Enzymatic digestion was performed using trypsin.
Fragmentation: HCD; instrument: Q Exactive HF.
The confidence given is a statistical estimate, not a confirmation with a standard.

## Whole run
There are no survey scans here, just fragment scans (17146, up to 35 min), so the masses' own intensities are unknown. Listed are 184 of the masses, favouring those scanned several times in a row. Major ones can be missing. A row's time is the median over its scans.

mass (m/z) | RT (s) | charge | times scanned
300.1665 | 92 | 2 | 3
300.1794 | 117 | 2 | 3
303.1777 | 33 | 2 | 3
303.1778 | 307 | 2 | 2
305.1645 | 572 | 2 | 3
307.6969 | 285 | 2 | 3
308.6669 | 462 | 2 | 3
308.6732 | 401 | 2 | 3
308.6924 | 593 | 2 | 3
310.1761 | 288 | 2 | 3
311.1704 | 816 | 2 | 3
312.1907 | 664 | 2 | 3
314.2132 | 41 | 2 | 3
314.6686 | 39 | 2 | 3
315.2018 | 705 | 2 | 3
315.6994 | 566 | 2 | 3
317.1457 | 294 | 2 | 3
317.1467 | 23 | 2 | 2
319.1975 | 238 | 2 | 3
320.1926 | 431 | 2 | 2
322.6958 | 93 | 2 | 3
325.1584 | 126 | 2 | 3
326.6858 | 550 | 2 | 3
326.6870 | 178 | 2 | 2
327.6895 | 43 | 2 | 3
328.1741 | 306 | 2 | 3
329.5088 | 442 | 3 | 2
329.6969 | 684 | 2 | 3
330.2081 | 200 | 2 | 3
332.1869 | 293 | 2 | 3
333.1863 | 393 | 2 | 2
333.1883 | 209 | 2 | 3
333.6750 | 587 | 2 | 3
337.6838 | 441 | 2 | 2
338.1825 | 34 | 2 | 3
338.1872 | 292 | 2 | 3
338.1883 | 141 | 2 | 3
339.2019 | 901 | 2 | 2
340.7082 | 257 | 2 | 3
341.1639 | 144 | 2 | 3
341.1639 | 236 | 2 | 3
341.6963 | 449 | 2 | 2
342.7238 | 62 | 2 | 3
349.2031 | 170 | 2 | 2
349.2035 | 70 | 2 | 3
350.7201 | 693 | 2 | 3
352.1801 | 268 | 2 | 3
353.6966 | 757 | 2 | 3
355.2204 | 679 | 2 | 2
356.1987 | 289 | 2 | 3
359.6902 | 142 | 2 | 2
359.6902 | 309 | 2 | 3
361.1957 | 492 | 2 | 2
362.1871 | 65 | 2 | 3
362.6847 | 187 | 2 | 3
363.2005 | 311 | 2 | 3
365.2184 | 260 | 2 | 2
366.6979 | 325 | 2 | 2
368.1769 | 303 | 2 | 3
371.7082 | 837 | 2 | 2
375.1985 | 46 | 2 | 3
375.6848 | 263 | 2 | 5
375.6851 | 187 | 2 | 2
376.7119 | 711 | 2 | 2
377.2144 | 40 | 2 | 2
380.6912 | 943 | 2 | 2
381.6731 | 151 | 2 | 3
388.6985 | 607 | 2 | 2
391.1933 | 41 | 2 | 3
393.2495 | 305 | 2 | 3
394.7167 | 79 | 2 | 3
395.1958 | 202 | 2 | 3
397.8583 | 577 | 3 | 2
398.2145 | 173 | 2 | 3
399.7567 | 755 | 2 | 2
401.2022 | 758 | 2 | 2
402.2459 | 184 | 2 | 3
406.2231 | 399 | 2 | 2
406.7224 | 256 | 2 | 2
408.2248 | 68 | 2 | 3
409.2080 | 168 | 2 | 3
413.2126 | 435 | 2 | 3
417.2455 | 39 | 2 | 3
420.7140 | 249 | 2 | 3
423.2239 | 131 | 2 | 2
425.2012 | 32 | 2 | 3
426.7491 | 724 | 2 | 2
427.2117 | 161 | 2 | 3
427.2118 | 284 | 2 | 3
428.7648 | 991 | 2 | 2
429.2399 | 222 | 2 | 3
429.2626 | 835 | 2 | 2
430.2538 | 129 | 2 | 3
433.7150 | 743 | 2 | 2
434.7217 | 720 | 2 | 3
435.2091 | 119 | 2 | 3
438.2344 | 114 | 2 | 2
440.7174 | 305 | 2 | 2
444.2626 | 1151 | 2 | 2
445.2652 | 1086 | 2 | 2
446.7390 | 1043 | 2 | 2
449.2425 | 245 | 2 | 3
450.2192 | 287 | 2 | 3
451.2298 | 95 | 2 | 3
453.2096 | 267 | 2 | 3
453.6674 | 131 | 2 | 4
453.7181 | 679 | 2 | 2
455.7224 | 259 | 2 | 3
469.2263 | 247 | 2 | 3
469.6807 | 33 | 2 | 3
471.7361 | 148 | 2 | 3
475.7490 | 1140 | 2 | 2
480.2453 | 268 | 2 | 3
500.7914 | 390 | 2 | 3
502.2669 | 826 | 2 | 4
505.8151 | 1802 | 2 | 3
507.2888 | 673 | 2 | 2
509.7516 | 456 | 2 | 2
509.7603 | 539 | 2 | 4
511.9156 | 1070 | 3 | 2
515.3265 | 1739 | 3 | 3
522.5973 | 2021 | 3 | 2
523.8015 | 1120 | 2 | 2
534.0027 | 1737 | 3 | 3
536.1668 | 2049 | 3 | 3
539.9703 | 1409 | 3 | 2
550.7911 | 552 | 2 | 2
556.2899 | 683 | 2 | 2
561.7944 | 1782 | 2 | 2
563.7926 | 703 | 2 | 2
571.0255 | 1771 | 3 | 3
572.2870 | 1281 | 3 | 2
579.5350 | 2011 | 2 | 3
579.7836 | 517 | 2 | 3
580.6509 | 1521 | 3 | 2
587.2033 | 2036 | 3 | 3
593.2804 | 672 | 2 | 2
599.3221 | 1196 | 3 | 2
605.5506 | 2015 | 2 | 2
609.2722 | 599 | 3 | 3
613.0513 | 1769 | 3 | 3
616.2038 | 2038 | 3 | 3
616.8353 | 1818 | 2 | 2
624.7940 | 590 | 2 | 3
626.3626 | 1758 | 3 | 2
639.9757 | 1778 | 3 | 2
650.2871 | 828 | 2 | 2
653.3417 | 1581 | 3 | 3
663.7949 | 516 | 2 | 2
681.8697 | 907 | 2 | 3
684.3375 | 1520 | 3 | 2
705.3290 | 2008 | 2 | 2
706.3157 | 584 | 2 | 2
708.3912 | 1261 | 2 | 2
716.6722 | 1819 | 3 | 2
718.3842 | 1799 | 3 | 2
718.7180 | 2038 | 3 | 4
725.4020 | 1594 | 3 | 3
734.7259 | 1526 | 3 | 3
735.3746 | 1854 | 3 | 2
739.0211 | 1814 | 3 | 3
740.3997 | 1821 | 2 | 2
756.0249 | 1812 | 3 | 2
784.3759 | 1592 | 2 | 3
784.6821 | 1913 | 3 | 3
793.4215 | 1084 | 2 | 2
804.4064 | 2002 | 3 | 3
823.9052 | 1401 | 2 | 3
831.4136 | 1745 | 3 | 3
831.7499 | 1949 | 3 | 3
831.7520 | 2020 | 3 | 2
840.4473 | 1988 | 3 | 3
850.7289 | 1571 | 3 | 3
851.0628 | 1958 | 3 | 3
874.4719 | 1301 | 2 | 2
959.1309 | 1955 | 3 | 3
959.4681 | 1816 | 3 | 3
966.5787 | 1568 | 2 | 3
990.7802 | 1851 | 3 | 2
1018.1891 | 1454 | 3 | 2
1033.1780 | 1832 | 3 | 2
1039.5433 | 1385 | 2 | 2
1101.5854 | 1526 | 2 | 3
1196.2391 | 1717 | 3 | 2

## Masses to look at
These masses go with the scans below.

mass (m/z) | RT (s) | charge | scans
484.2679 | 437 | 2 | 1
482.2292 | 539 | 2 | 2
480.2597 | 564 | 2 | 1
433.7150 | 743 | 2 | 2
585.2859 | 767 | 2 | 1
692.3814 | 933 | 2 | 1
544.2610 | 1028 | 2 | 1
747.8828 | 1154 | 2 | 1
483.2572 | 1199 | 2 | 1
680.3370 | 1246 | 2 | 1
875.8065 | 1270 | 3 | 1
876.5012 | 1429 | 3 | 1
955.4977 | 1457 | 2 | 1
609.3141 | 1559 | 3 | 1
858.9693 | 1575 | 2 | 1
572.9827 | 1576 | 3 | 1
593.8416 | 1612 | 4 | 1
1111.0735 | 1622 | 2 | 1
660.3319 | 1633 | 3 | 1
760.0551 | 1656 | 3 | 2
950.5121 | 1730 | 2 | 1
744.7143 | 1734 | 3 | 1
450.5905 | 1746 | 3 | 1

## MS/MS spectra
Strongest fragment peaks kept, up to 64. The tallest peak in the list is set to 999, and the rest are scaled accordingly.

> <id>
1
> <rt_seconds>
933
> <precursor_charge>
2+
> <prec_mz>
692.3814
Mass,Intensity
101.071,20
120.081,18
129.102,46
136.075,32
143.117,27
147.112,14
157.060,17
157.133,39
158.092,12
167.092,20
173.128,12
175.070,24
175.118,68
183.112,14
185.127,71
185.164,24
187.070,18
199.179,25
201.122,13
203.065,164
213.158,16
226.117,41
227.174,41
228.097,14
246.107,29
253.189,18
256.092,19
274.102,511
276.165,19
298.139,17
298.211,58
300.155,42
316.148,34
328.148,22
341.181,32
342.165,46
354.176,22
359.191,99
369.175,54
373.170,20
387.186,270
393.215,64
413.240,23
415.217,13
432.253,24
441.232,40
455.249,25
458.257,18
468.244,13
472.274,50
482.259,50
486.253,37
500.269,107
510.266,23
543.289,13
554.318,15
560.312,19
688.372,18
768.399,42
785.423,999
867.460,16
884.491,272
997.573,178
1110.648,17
Explained peaks:
* 175.12 = y1
* 276.17 = y2
* 432.25 = y4
* 560.31 = y5
* 688.37 = y6
* 785.42 = y7
* 393.22 = y7^2+
* 884.49 = y8
* 997.57 = y9
* 1110.65 = y10
* 203.07 = b2
* 274.10 = b3
* 387.19 = b4
* 500.27 = b5
* 158.09 = y1-NH3
* 543.29 = y5-NH3
* 768.40 = y7-NH3
* 867.46 = y8-NH3
* 256.09 = b3-H2O
* 369.18 = b4-H2O
* 482.26 = b5-H2O
* 175.07 = a2
* 246.11 = a3
* 359.19 = a4
* 472.27 = a5
* 157.13 = int. AL-CO
* 173.13 = int. VT-CO
* 183.11 = int. VT-H2O
* 185.13 = int. AL
* 185.16 = int. LV-CO
* 187.07 = int. DA
* 199.18 = int. LL-CO
* 201.12 = int. VT
* 213.16 = int. LV
* 226.12 = int. PQ
* 227.17 = int. LL
* 298.21 = int. ALL
* 300.16 = int. DAL
* 354.18 = int. PQQ
* 413.24 = int. DALL
* 510.27 = int. PQQGV
* 101.07 = Imm-Q
Rank 1: SDALLVPQQGVTR, secure

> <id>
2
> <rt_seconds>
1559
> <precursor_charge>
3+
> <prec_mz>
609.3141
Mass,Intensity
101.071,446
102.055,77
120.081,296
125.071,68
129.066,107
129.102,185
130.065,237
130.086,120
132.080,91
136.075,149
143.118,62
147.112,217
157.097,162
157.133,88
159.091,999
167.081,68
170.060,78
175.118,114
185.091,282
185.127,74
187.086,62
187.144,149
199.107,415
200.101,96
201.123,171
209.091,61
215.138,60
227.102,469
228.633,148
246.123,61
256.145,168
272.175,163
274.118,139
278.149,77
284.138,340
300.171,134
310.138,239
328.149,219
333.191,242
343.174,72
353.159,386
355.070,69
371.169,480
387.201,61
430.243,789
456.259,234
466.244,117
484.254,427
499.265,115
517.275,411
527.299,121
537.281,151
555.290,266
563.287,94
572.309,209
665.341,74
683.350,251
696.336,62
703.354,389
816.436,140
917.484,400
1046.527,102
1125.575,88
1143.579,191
Explained peaks:
* 147.11 = y1
* 333.19 = y2
* 430.24 = y3
* 517.28 = y4
* 703.35 = y5
* 816.44 = y6
* 917.48 = y7
* 1046.53 = y8
* 1143.58 = y9
* 185.09 = b2
* 371.17 = b3
* 484.25 = b4
* 555.29 = b5
* 683.35 = b6
* 129.10 = y1-H2O
* 130.09 = y1-NH3
* 499.27 = y4-H2O
* 1125.58 = y9-H2O
* 563.29 = y9-H2O^2+
* 167.08 = b2-H2O
* 353.16 = b3-H2O
* 466.24 = b4-H2O
* 537.28 = b5-H2O
* 665.34 = b6-H2O
* 157.10 = a2
* 343.17 = a3
* 456.26 = a4
* 527.30 = a5
* 157.13 = int. LA-CO
* 185.13 = int. LA
* 187.14 = int. TL-CO
* 199.11 = int. PE-CO
* 200.10 = int. AQ
* 209.09 = int. PE-H2O
* 215.14 = int. TL
* 227.10 = int. PE
* 246.12 = int. SW-CO
* 256.15 = int. PW-CO
* 272.18 = int. WL-CO
* 274.12 = int. SW
* 284.14 = int. PW
* 300.17 = int. WL
* 310.14 = int. PET-H2O
* 328.15 = int. PET
* 387.20 = int. SWL
* 101.07 = Imm-Q
* 102.06 = Imm-E
* 159.09 = Imm-W
Rank 1: PSWLAQPETLWSPWK, secure

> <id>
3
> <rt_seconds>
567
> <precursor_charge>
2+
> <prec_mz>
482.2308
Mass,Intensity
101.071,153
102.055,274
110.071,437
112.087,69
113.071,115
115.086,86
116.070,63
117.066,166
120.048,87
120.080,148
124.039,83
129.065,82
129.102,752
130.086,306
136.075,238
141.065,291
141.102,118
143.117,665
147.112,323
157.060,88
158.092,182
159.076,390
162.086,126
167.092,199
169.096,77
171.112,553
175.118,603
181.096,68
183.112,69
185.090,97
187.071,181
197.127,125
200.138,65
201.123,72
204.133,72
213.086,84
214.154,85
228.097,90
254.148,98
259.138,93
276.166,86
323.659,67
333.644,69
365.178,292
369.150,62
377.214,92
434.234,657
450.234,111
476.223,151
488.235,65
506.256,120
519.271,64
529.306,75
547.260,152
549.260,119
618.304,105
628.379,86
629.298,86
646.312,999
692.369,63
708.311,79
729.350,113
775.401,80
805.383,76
Explained peaks:
* 175.12 = y1
* 276.17 = y2
* 377.21 = y3
* 434.23 = y4
* 549.26 = y5
* 646.31 = y6
* 323.66 = y6^2+
* 171.11 = b2
* 158.09 = y1-NH3
* 259.14 = y2-NH3
* 729.35 = y7-CH4SO
* 254.15 = b3-CH4SO
* 143.12 = a2
* 450.23 = parent-CH4SO^2+
* 112.09 = Imm-R-NH3
Rank 1: GLM[Oxidation]PDGTTR, secure

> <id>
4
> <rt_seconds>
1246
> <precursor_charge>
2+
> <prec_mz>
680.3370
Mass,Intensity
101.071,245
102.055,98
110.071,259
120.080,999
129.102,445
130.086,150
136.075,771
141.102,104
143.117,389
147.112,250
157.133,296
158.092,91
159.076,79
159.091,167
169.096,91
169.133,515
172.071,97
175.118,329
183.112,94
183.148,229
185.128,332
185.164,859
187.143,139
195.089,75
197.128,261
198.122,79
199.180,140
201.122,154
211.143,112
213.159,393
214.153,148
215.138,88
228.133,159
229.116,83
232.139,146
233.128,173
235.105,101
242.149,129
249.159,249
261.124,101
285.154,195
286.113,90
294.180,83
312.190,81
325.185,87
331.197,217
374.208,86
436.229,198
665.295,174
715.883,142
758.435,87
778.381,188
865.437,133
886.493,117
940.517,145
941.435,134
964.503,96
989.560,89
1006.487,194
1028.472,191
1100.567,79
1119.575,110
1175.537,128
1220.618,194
Explained peaks:
* 175.12 = y1
* 232.14 = y2
* 436.23 = y4
* 665.30 = y6
* 778.38 = y7
* 941.44 = y8
* 1028.47 = y9
* 1175.54 = y10
* 185.13 = b2
* 158.09 = y1-NH3
* 157.13 = a2
* 120.08 = Imm-F
* 136.08 = Imm-Y
Rank 1: IAFSYINDFGGR, secure

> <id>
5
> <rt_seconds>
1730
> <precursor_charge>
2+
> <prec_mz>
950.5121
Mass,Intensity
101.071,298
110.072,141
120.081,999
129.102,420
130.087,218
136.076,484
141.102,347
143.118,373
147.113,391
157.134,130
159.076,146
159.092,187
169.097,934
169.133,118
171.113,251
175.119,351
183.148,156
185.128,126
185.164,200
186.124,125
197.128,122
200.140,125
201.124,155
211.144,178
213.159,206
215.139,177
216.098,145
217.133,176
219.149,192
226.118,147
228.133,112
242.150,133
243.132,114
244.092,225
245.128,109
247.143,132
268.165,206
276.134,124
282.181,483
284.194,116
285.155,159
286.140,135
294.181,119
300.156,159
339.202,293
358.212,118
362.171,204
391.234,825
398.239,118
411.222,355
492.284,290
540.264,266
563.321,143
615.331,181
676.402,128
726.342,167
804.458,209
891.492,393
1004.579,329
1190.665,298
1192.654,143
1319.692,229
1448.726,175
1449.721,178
Explained peaks:
* 147.11 = y1
* 294.18 = y2
* 391.23 = y3
* 492.28 = y4
* 563.32 = y5
* 676.40 = y6
* 804.46 = y8
* 891.49 = y9
* 1004.58 = y10
* 1190.67 = y11
* 1319.69 = y12
* 1448.73 = y13
* 171.11 = b2
* 268.17 = b3
* 339.20 = b4
* 129.10 = y1-H2O
* 130.09 = y1-NH3
* 143.12 = a2
* 216.10 = int. SGA
* 242.15 = int. GAL
* 282.18 = int. IPA
* 411.22 = int. PALE
* 540.26 = int. PALEE
* 726.34 = int. PALEEW
* 120.08 = Imm-F
* 159.09 = Imm-W
* 1449.72 = y13 13C
Rank 1: GIPALEEWLSGALATPFK, secure

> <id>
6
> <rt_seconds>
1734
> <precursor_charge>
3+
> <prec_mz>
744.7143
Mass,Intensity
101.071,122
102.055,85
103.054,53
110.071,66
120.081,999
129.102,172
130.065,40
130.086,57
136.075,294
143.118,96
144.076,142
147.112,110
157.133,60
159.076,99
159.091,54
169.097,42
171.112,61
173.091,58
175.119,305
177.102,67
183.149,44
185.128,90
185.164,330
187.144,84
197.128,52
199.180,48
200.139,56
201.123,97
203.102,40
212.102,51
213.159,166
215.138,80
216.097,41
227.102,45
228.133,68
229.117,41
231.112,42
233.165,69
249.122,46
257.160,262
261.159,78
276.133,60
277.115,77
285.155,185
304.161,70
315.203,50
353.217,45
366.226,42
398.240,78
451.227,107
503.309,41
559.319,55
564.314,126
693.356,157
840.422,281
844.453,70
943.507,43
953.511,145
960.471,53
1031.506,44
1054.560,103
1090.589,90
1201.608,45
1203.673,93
Explained peaks:
* 175.12 = y1
* 304.16 = y2
* 451.23 = y3
* 564.31 = y4
* 693.36 = y5
* 840.42 = y6
* 953.51 = y7
* 1054.56 = y8
* 1201.61 = y9
* 213.16 = b2
* 559.32 = b6
* 960.47 = b11
* 1031.51 = b12
* 185.16 = a2
* 157.13 = int. IA-CO
* 159.08 = int. GT
* 173.09 = int. TA
* 185.13 = int. IA
* 187.14 = int. TL-CO
* 197.13 = int. TL-H2O
* 215.14 = int. TL
* 216.10 = int. GGT
* 231.11 = int. FT-H2O
* 233.17 = int. LF-CO
* 249.12 = int. FT
* 261.16 = int. LF
* 276.13 = int. AGF
* 277.12 = int. FE
* 102.06 = Imm-E
* 120.08 = Imm-F
Rank 1: VIAGFAGGTADAFTLFELFER, secure

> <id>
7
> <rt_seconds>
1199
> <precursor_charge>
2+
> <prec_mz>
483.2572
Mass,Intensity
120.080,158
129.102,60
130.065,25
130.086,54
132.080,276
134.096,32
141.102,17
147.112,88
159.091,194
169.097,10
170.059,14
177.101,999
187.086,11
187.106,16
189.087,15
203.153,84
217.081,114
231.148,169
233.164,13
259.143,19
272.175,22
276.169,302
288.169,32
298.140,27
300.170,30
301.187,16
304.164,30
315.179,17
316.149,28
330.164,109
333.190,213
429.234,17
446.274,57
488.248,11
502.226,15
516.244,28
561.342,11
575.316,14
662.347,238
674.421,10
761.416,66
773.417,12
Explained peaks:
* 333.19 = y3
* 446.27 = y4
* 575.32 = y5
* 276.17 = b2
* 315.18 = y3-H2O
* 259.14 = b2-NH3
* 502.23 = b4-H2O
* 120.08 = Imm-F
Rank 1: KFDEIASR, probable; LSDIGFWK, outside chance

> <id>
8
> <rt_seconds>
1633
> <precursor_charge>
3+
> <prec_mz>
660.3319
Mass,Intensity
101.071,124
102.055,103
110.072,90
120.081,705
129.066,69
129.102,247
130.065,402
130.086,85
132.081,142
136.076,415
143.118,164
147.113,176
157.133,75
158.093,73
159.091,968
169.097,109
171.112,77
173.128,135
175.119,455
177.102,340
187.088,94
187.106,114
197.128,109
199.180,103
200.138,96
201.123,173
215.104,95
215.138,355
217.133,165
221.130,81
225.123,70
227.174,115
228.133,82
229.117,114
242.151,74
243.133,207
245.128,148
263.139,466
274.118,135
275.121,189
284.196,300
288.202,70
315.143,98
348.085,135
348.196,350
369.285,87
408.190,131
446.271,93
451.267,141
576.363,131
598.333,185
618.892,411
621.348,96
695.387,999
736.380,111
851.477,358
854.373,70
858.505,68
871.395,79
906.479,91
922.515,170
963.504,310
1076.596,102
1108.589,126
Explained peaks:
* 175.12 = y1
* 288.20 = y2
* 451.27 = y3
* 598.33 = y4
* 695.39 = y5
* 348.20 = y5^2+
* 851.48 = y7
* 922.52 = y8
* 1108.59 = y9
* 215.10 = b2
* 871.40 = b7
* 158.09 = y1-NH3
* 854.37 = b7-NH3
* 187.11 = a2
* 129.07 = int. AG
* 197.13 = int. VP
* 201.12 = int. DI-CO
* 217.13 = int. PF-CO
* 228.13 = int. AGV
* 229.12 = int. DI
* 245.13 = int. PF
* 315.14 = int. WQ
* 408.19 = int. PFY
* 101.07 = Imm-Q
* 120.08 = Imm-F
* 136.08 = Imm-Y
* 159.09 = Imm-W
Rank 1: VDIDNWQWAGVPFYLR, secure

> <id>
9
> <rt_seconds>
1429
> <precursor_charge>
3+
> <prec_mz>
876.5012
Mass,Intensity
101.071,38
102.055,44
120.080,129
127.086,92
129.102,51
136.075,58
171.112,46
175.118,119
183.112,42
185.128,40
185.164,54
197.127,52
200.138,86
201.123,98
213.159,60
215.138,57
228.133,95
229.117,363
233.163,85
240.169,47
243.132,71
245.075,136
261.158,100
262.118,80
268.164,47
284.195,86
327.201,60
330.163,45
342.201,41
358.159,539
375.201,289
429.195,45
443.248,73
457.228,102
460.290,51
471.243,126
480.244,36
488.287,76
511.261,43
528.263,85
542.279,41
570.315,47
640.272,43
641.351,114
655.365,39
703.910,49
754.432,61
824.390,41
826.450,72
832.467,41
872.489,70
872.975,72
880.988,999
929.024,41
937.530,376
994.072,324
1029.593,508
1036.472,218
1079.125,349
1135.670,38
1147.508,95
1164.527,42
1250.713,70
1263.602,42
Explained peaks:
* 175.12 = y1
* 826.45 = y8
* 1250.71 = y12
* 703.91 = y13^2+
* 832.47 = y16^2+
* 880.99 = y17^2+
* 937.53 = y18^2+
* 994.07 = y19^2+
* 1029.59 = y20^2+
* 1079.13 = y21^2+
* 1135.67 = y22^2+
* 229.12 = b2
* 358.16 = b3
* 471.24 = b4
* 570.32 = b5
* 641.35 = b6
* 754.43 = b7
* 929.02 = y18-NH3^2+
* 201.12 = a2
* 330.16 = a3
* 443.25 = a4
* 171.11 = int. VA
* 185.13 = int. AL
* 185.16 = int. IV-CO
* 197.13 = int. TI-H2O
* 213.16 = int. IV
* 215.14 = int. TI
* 243.13 = int. EI
* 245.08 = int. DE
* 268.16 = int. LPG
* 284.20 = int. IVA
* 342.20 = int. EIV
* 457.23 = int. DEIV
* 511.26 = int. PGAER
* 101.07 = Imm-Q
* 102.06 = Imm-E
Rank 1: LDEIVALLPGAERPTILPLAGAQNR, secure

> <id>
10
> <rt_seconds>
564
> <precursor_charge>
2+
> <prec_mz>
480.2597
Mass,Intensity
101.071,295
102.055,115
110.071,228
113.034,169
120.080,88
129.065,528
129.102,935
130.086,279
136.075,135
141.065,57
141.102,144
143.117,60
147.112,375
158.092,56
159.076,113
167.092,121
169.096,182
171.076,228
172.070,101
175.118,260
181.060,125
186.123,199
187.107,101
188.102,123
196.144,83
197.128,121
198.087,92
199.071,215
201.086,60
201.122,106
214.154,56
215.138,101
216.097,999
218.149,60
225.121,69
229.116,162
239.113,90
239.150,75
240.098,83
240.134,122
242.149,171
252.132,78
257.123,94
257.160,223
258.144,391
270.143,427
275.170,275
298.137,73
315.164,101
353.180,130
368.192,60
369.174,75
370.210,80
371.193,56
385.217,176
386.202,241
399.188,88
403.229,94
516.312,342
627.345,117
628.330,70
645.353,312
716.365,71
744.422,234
Explained peaks:
* 147.11 = y1
* 275.17 = y2
* 403.23 = y3
* 516.31 = y4
* 645.35 = y5
* 744.42 = y6
* 216.10 = b2
* 315.16 = b3
* 129.10 = y1-H2O
* 130.09 = y1-NH3
* 257.16 = y2-H2O
* 258.14 = y2-NH3
* 385.22 = y3-H2O
* 386.20 = y3-NH3
* 627.35 = y5-H2O
* 628.33 = y5-NH3
* 198.09 = b2-H2O
* 199.07 = b2-NH3
* 298.14 = b3-NH3
* 188.10 = a2
* 353.18 = int. ELQ-H2O
* 370.21 = int. LQQ
* 371.19 = int. ELQ
* 101.07 = Imm-Q
* 102.06 = Imm-E
Rank 1: TNVELQQK, secure

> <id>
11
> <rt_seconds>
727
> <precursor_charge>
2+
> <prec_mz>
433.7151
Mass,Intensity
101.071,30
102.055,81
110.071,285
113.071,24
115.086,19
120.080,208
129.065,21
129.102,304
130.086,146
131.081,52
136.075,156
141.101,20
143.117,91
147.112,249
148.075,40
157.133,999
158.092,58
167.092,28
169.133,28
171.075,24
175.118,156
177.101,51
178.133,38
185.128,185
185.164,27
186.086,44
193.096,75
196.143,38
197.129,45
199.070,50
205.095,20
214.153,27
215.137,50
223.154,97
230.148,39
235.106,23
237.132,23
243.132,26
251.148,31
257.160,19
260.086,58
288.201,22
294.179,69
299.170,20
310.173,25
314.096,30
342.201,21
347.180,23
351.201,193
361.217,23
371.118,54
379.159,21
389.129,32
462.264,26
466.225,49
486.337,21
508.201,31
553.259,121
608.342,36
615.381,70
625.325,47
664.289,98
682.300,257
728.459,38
Explained peaks:
* 147.11 = y1
* 294.18 = y2
* 351.20 = y3
* 466.23 = y4
* 553.26 = y5
* 682.30 = y6
* 185.13 = b2
* 129.10 = y1-H2O
* 130.09 = y1-NH3
* 664.29 = y6-H2O
* 157.13 = a2
* 177.10 = int. GF-CO
* 205.10 = int. GF
* 215.14 = int. IE-CO
* 243.13 = int. IE
* 260.09 = int. SDG
* 389.13 = int. ESDG
* 102.06 = Imm-E
* 120.08 = Imm-F
Rank 1: AIESDGFK, secure

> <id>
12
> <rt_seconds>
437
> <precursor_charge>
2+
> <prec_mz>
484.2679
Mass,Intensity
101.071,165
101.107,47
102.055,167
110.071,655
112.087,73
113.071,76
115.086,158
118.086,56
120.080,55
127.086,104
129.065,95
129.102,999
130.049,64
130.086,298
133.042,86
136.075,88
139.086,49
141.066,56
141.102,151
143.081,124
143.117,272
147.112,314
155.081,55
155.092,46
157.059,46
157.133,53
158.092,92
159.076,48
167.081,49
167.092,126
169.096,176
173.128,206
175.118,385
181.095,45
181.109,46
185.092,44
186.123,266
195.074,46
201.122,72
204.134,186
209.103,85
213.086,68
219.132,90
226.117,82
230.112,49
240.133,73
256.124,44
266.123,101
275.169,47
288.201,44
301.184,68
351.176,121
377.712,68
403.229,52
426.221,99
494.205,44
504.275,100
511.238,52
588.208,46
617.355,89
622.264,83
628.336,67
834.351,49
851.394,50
Explained peaks:
* 147.11 = y1
* 204.13 = y2
* 275.17 = y3
* 403.23 = y5
* 504.28 = y6
* 617.36 = y7
* 377.71 = y8^2+
* 143.08 = b2
* 351.18 = b4
* 129.10 = y1-H2O
* 130.09 = y1-NH3
* 115.09 = a2
* 186.12 = a3
* 230.11 = int. TAG
* 101.11 = Imm-K
* 110.07 = Imm-H
Rank 1: AAAHLTAGAGK, secure

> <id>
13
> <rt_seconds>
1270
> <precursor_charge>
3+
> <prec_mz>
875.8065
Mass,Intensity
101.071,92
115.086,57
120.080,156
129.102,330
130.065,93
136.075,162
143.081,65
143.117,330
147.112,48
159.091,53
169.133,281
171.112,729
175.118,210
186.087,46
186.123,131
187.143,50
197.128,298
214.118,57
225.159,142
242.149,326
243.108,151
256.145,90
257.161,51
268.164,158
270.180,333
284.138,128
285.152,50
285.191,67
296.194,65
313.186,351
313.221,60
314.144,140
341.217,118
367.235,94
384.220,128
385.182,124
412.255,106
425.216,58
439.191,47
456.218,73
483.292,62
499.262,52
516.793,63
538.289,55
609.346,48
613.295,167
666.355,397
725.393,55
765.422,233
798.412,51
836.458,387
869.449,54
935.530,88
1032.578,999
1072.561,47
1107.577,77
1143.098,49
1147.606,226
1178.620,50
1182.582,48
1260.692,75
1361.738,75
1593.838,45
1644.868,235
Explained peaks:
* 175.12 = y1
* 425.22 = y3
* 666.36 = y6
* 765.42 = y7
* 836.46 = y8
* 935.53 = y9
* 1032.58 = y10
* 516.79 = y10^2+
* 1147.61 = y11
* 1260.69 = y12
* 1361.74 = y13
* 1644.87 = y15
* 143.08 = b2
* 242.15 = b3
* 313.19 = b4
* 384.22 = b5
* 1593.84 = b16
* 115.09 = a2
* 285.19 = a4
* 143.12 = int. AV-CO
* 169.13 = int. PV-CO
* 171.11 = int. AV
* 186.09 = int. AN
* 186.12 = int. GK
* 197.13 = int. PV
* 214.12 = int. AAA
* 256.15 = int. PW-CO
* 257.16 = int. AGK
* 268.16 = int. PVA
* 270.18 = int. VAV
* 284.14 = int. PW
* 341.22 = int. VGAL
* 367.24 = int. PVAV
* 385.18 = int. PWT
* 613.30 = int. PWTLD
* 136.08 = Imm-Y
* 159.09 = Imm-W
Rank 1: AAVAAANRAGKPWTLDPVAVGALSYR, probable

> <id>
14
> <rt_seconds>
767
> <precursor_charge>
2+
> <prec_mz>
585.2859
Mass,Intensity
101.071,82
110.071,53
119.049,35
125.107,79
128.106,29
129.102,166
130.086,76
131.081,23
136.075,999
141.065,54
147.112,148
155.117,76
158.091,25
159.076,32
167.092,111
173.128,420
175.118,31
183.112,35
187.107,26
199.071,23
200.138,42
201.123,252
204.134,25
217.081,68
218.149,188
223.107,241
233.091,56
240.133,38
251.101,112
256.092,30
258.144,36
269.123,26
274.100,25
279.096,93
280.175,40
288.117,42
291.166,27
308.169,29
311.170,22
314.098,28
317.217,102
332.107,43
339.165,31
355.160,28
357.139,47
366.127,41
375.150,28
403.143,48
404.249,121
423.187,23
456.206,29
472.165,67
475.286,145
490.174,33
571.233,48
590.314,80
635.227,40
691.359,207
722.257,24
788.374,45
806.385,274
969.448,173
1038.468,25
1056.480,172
Explained peaks:
* 147.11 = y1
* 218.15 = y2
* 317.22 = y3
* 404.25 = y4
* 475.29 = y5
* 590.31 = y6
* 691.36 = y7
* 806.39 = y8
* 969.45 = y9
* 1056.48 = y10
* 201.12 = b2
* 129.10 = y1-H2O
* 130.09 = y1-NH3
* 200.14 = y2-H2O
* 788.37 = y8-H2O
* 1038.47 = y10-H2O
* 183.11 = b2-H2O
* 173.13 = a2
* 131.08 = int. AS-CO
* 141.07 = int. AS-H2O
* 159.08 = int. AS
* 187.11 = int. SV
* 199.07 = int. DT-H2O
* 217.08 = int. DT
* 223.11 = int. SY-CO
* 233.09 = int. SY-H2O
* 240.13 = int. ASV-H2O
* 251.10 = int. SY
* 256.09 = int. DAS-H2O
* 258.14 = int. ASV
* 274.10 = int. DAS
* 279.10 = int. YD
* 288.12 = int. TDA
* 314.10 = int. DTD-H2O
* 332.11 = int. DTD
* 366.13 = int. SYD
* 375.15 = int. TDAS
* 403.14 = int. DTDA
* 136.08 = Imm-Y
Rank 1: LSYDTDASVAK, secure

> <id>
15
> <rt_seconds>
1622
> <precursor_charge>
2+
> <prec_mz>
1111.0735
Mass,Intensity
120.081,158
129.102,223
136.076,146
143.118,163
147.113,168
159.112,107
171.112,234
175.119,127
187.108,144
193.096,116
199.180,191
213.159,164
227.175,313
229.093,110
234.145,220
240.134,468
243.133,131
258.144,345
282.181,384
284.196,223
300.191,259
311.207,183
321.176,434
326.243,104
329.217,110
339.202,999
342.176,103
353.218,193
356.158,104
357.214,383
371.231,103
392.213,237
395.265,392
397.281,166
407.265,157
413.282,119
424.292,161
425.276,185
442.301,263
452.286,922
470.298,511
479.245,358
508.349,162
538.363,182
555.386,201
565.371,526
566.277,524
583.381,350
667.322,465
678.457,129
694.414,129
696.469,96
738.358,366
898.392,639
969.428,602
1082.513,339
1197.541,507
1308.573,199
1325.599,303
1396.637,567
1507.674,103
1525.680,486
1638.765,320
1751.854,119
Explained peaks:
* 147.11 = y1
* 234.15 = y2
* 321.18 = y3
* 392.21 = y4
* 479.25 = y5
* 566.28 = y6
* 667.32 = y7
* 738.36 = y8
* 898.39 = y9
* 969.43 = y10
* 1082.51 = y11
* 1197.54 = y12
* 1325.60 = y13
* 1396.64 = y14
* 1525.68 = y15
* 1638.77 = y16
* 1751.85 = y17
* 171.11 = b2
* 258.14 = b3
* 357.21 = b4
* 470.30 = b5
* 583.38 = b6
* 696.47 = b7
* 129.10 = y1-H2O
* 1308.57 = y13-NH3
* 1507.67 = y15-H2O
* 240.13 = b3-H2O
* 339.20 = b4-H2O
* 452.29 = b5-H2O
* 565.37 = b6-H2O
* 678.46 = b7-H2O
* 143.12 = a2
* 329.22 = a4
* 442.30 = a5
* 555.39 = a6
* 159.11 = int. SV-CO
* 187.11 = int. SV
* 199.18 = int. LL-CO
* 213.16 = int. VL
* 227.18 = int. LL
* 243.13 = int. LE
* 282.18 = int. LSV-H2O
* 300.19 = int. LSV
* 326.24 = int. VLL
Rank 1: GLSVLLLEAQDLAC[Carbamidomethyl]ATSSASSK, secure

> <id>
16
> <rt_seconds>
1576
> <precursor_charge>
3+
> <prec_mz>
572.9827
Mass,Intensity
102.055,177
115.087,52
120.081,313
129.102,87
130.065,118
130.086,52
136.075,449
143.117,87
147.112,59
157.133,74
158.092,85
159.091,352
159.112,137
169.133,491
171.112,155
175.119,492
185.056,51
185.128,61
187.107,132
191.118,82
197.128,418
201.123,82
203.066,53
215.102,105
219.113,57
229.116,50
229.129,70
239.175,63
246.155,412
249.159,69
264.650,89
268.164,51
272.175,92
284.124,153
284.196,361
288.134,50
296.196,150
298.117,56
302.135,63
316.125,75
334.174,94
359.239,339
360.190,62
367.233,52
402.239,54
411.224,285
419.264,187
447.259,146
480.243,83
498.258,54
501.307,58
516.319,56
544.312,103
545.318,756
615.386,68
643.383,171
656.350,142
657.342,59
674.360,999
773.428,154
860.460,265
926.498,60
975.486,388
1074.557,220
Explained peaks:
* 175.12 = y1
* 246.16 = y2
* 359.24 = y3
* 545.32 = y4
* 674.36 = y5
* 773.43 = y6
* 860.46 = y7
* 975.49 = y8
* 1074.56 = y9
* 171.11 = b2
* 284.20 = b3
* 447.26 = b4
* 544.31 = b5
* 643.38 = b6
* 158.09 = y1-NH3
* 229.13 = y2-NH3
* 264.65 = y4-NH3^2+
* 656.35 = y5-H2O
* 926.50 = b9-H2O
* 143.12 = a2
* 419.26 = a4
* 516.32 = a5
* 615.39 = a6
* 157.13 = int. IA-CO
* 159.11 = int. SV-CO
* 169.13 = int. PV-CO
* 185.06 = int. DS-H2O
* 185.13 = int. IA
* 187.11 = int. SV
* 197.13 = int. PV
* 201.12 = int. VE-CO
* 203.07 = int. DS
* 215.10 = int. VD
* 229.12 = int. VE
* 284.12 = int. VDS-H2O
* 288.13 = int. EW-CO
* 296.20 = int. PVV
* 298.12 = int. EW-H2O
* 302.14 = int. VDS
* 316.13 = int. EW
* 334.17 = int. GLY
* 360.19 = int. YPV
* 411.22 = int. PVVD
* 498.26 = int. PVVDS
* 102.06 = Imm-E
* 136.08 = Imm-Y
* 159.09 = Imm-W
Rank 1: LGLYPVVDSVEWIAR, secure

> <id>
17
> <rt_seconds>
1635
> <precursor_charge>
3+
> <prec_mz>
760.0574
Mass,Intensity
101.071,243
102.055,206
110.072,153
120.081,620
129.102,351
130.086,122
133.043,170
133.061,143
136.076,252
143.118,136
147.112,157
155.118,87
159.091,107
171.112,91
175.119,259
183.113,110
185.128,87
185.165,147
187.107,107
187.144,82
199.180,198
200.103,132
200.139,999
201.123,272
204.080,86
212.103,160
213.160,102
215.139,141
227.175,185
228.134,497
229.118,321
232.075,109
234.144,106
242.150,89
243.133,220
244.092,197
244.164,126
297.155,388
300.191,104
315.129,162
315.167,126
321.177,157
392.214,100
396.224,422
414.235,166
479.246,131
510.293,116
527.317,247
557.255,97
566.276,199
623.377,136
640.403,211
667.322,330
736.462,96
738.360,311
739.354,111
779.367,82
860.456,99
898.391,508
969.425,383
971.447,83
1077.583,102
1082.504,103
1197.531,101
Relative to scan 15, the neutral mass is about 57.02 Da heavier. The peaks in common include scan 15's y5, y6, y7, y8, y9, y10, y11 and y12. Moved by the same mass: scan 15's b2 to 228.13, b3 to 315.17, b4 to 414.24, b5 to 527.32, b6 to 640.40.
Explained peaks:
* 147.11 = y1
* 234.14 = y2
* 321.18 = y3
* 392.21 = y4
* 479.25 = y5
* 566.28 = y6
* 667.32 = y7
* 738.36 = y8
* 898.39 = y9
* 969.43 = y10
* 1082.50 = y11
* 1197.53 = y12
* 228.13 = b2
* 315.17 = b3
* 414.24 = b4
* 527.32 = b5
* 640.40 = b6
* 129.10 = y1-H2O
* 130.09 = y1-NH3
* 297.16 = b3-H2O
* 396.22 = b4-H2O
* 200.14 = a2
* 183.11 = int. LS-H2O
* 185.13 = int. LA
* 185.17 = int. VL-CO
* 187.11 = int. SV
* 199.18 = int. LL-CO
* 200.10 = int. AQ
* 201.12 = int. LS
* 204.08 = int. AC[Carbamidomethyl]-CO
* 213.16 = int. VL
* 215.14 = int. LE-CO
* 227.18 = int. LL
* 229.12 = int. DL
* 232.08 = int. AC[Carbamidomethyl]
* 243.13 = int. LE
* 244.09 = int. QD
* 300.19 = int. LSV
* 315.13 = int. AQD
* 101.07 = Imm-Q
* 102.06 = Imm-E
* 133.04 = Imm-C(cam)
Rank 1: [Carbamidomethyl]-GLSVLLLEAQDLAC[Carbamidomethyl]ATSSASSK, favoured

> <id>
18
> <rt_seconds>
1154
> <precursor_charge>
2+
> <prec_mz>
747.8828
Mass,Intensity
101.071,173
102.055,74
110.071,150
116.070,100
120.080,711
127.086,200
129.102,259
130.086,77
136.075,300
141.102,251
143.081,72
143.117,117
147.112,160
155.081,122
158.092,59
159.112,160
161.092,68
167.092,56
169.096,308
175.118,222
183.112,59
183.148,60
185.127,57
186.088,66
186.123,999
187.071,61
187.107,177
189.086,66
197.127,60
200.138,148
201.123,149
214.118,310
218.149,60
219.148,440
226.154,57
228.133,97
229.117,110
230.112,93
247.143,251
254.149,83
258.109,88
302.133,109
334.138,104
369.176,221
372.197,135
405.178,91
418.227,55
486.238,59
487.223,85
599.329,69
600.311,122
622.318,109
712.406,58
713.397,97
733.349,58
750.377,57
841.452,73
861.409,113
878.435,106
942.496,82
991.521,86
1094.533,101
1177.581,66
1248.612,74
Explained peaks:
* 147.11 = y1
* 218.15 = y2
* 418.23 = y4
* 622.32 = y6
* 750.38 = y7
* 878.44 = y8
* 991.52 = y9
* 1177.58 = y11
* 1248.61 = y12
* 247.14 = b2
* 129.10 = y1-H2O
* 130.09 = y1-NH3
* 200.14 = y2-H2O
* 201.12 = y2-NH3
* 733.35 = y7-NH3
* 861.41 = y8-NH3
* 486.24 = b5-H2O
* 219.15 = a2
* 258.11 = int. ADA
* 334.14 = int. FAD
* 405.18 = int. FADA
* 101.07 = Imm-Q
* 102.06 = Imm-E
* 120.08 = Imm-F
Rank 1: VFADAIQQGFEAAK, secure

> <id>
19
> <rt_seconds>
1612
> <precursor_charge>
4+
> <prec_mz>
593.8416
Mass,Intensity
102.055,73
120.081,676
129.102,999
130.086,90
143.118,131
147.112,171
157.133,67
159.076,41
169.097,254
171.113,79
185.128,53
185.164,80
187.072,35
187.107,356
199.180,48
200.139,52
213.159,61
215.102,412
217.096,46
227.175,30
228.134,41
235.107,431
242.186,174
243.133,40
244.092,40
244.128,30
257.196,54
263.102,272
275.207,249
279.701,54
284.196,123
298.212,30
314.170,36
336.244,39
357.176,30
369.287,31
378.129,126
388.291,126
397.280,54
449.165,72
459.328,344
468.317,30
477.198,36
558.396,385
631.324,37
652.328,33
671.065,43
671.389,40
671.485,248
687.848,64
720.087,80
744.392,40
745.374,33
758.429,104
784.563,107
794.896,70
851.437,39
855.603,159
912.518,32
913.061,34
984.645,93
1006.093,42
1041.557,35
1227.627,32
Explained peaks:
* 147.11 = y1
* 275.21 = y2
* 388.29 = y3
* 459.33 = y4
* 558.40 = y5
* 279.70 = y5^2+
* 671.49 = y6
* 336.24 = y6^2+
* 227.18 = b2
* 851.44 = b16^2+
* 129.10 = y1-H2O
* 130.09 = y1-NH3
* 257.20 = y2-H2O
* 199.18 = a2
* 284.20 = int. LVA
* 314.17 = int. EAL
* 397.28 = int. LVAL
* 102.06 = Imm-E
Rank 1: LITEALSVSQERVGMSLVALKK, probable

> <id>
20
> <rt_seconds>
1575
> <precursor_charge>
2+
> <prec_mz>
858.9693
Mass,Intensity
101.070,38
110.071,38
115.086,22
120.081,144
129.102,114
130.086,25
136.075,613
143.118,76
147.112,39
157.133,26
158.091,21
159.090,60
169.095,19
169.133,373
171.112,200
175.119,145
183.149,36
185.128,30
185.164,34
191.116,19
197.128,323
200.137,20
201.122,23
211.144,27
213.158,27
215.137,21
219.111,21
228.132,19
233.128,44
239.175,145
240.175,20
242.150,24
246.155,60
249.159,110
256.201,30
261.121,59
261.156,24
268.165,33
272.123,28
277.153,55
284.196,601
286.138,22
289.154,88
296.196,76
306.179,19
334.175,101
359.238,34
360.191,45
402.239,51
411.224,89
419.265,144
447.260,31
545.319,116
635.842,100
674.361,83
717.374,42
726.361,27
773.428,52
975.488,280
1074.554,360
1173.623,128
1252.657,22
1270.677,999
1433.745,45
Same neutral mass as scan 16, in a different charge state and at about the same time. The peaks in common include scan 16's y1, y2, y3, y4, y5, y6, y8 and y9.
Explained peaks:
* 175.12 = y1
* 246.16 = y2
* 359.24 = y3
* 545.32 = y4
* 674.36 = y5
* 773.43 = y6
* 975.49 = y8
* 1074.55 = y9
* 1173.62 = y10
* 1270.68 = y11
* 635.84 = y11^2+
* 1433.75 = y12
* 717.37 = y12^2+
* 171.11 = b2
* 284.20 = b3
* 447.26 = b4
* 158.09 = y1-NH3
* 1252.66 = y11-H2O
* 143.12 = a2
* 256.20 = a3
* 419.27 = a4
* 157.13 = int. IA-CO
* 169.13 = int. PV-CO
* 185.13 = int. IA
* 197.13 = int. PV
* 233.13 = int. YP-CO
* 249.16 = int. LY-CO
* 261.12 = int. YP
* 277.15 = int. LY
* 296.20 = int. PVV
* 334.18 = int. GLY
* 360.19 = int. YPV
* 411.22 = int. PVVD
* 136.08 = Imm-Y
* 159.09 = Imm-W
Rank 1: LGLYPVVDSVEWIAR, secure

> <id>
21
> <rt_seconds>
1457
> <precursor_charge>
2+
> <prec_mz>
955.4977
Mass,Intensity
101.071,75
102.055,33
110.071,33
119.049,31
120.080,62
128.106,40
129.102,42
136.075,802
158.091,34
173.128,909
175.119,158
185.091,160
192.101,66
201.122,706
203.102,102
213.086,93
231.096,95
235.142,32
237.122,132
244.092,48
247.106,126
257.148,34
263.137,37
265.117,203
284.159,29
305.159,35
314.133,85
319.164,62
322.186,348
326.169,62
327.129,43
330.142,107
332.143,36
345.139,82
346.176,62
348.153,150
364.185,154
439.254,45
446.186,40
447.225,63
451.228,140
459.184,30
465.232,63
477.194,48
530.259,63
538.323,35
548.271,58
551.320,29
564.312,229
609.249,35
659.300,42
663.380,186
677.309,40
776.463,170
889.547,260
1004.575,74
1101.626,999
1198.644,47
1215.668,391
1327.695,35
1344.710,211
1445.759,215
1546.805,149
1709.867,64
Explained peaks:
* 175.12 = y1
* 322.19 = y2
* 451.23 = y3
* 564.31 = y4
* 663.38 = y5
* 776.46 = y6
* 889.55 = y7
* 1004.58 = y8
* 1101.63 = y9
* 551.32 = y9^2+
* 1215.67 = y10
* 1344.71 = y11
* 1445.76 = y12
* 1546.81 = y13
* 1709.87 = y14
* 201.12 = b2
* 364.19 = b3
* 465.23 = b4
* 158.09 = y1-NH3
* 305.16 = y2-NH3
* 1198.64 = y10-NH3
* 1327.70 = y11-NH3
* 346.18 = b3-H2O
* 447.23 = b4-H2O
* 548.27 = b5-H2O
* 677.31 = b6-H2O
* 173.13 = a2
* 185.09 = int. PD-CO
* 203.10 = int. TT
* 213.09 = int. PD
* 231.10 = int. TE
* 235.14 = int. VY-CO
* 237.12 = int. YT-CO
* 244.09 = int. EN
* 247.11 = int. YT-H2O
* 263.14 = int. VY
* 265.12 = int. YT
* 314.13 = int. TTE-H2O
* 326.17 = int. PDL
* 327.13 = int. NPD
* 332.14 = int. TTE
* 345.14 = int. TEN
* 439.25 = int. PDLL
* 446.19 = int. TTEN
* 538.32 = int. PDLLV
* 102.06 = Imm-E
* 120.08 = Imm-F
* 136.08 = Imm-Y
Rank 1: TVYTTENPDLLVLEFR, secure

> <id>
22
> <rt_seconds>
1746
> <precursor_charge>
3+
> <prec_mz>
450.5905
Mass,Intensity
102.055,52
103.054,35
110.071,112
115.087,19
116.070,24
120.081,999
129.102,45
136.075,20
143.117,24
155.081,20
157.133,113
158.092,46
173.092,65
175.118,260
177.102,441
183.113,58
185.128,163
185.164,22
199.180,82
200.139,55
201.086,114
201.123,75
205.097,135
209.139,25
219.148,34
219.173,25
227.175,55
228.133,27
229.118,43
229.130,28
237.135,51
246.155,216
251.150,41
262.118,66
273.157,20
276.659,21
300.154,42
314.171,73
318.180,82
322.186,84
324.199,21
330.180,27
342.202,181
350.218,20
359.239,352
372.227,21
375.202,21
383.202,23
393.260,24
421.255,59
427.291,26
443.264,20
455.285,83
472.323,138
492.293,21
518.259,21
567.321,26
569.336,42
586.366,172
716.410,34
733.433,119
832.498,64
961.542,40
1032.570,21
Explained peaks:
* 175.12 = y1
* 246.16 = y2
* 359.24 = y3
* 472.32 = y4
* 586.37 = y5
* 733.43 = y6
* 832.50 = y7
* 961.54 = y8
* 1032.57 = y9
* 205.10 = b2
* 318.18 = b3
* 518.26 = b5
* 158.09 = y1-NH3
* 229.13 = y2-NH3
* 569.34 = y5-NH3
* 716.41 = y6-NH3
* 177.10 = a2
* 157.13 = int. LA-CO
* 173.09 = int. AE-CO
* 185.13 = int. LA
* 199.18 = int. IL-CO
* 200.14 = int. NI-CO
* 201.09 = int. AE
* 201.12 = int. EV-CO
* 227.18 = int. IL
* 228.13 = int. NI
* 229.12 = int. EV
* 262.12 = int. FN
* 300.15 = int. AEV
* 314.17 = int. LAE
* 375.20 = int. FNI
* 102.06 = Imm-E
* 120.08 = Imm-F
Rank 1: GFLAEVFNILAR, secure

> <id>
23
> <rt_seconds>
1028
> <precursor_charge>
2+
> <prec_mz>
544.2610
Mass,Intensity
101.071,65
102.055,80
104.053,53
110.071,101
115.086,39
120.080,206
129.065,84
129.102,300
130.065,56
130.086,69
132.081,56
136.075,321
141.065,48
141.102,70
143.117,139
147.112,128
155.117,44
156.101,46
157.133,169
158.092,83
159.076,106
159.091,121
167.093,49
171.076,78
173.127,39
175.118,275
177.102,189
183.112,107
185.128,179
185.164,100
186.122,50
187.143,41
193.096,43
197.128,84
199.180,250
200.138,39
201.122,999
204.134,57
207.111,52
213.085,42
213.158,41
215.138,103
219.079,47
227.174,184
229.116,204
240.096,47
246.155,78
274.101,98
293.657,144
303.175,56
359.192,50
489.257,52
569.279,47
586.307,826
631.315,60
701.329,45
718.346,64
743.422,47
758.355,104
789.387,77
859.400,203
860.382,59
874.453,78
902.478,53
Explained peaks:
* 175.12 = y1
* 246.16 = y2
* 303.18 = y3
* 489.26 = y4
* 586.31 = y5
* 293.66 = y5^2+
* 701.33 = y6
* 758.36 = y7
* 859.40 = y8
* 229.12 = b2
* 158.09 = y1-NH3
* 569.28 = y5-NH3
* 201.12 = a2
* 101.07 = int. GA-CO
* 129.07 = int. GA
* 141.07 = int. TG-H2O
* 159.08 = int. TG
* 187.14 = int. LT-CO
* 197.13 = int. LT-H2O
* 213.09 = int. DP
* 215.14 = int. LT
* 274.10 = int. TGD
* 159.09 = Imm-W
Rank 1: DLTGDPWGAR, secure

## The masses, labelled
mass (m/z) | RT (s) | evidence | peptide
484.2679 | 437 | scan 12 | AAAHLTAGAGK
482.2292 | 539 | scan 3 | GLM[Oxidation]PDGTTR
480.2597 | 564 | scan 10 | TNVELQQK
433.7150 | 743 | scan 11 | AIESDGFK
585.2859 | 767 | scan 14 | LSYDTDASVAK
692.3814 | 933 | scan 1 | SDALLVPQQGVTR
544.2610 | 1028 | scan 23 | DLTGDPWGAR
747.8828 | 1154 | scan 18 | VFADAIQQGFEAAK
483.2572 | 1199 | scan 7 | KFDEIASR
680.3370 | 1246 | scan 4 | IAFSYINDFGGR
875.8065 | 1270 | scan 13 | AAVAAANRAGKPWTLDPVAVGALSYR
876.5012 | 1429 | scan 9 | LDEIVALLPGAERPTILPLAGAQNR
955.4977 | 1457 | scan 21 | TVYTTENPDLLVLEFR
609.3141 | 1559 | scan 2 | PSWLAQPETLWSPWK
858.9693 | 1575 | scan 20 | LGLYPVVDSVEWIAR
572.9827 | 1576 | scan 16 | LGLYPVVDSVEWIAR
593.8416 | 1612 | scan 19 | LITEALSVSQERVGMSLVALKK
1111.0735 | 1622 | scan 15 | GLSVLLLEAQDLAC[Carbamidomethyl]ATSSASSK
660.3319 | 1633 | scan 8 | VDIDNWQWAGVPFYLR
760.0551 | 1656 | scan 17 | [Carbamidomethyl]-GLSVLLLEAQDLAC[Carbamidomethyl]ATSSASSK (uncertain)
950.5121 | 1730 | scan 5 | GIPALEEWLSGALATPFK
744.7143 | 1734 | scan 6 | VIAGFAGGTADAFTLFELFER
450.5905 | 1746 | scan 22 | GFLAEVFNILAR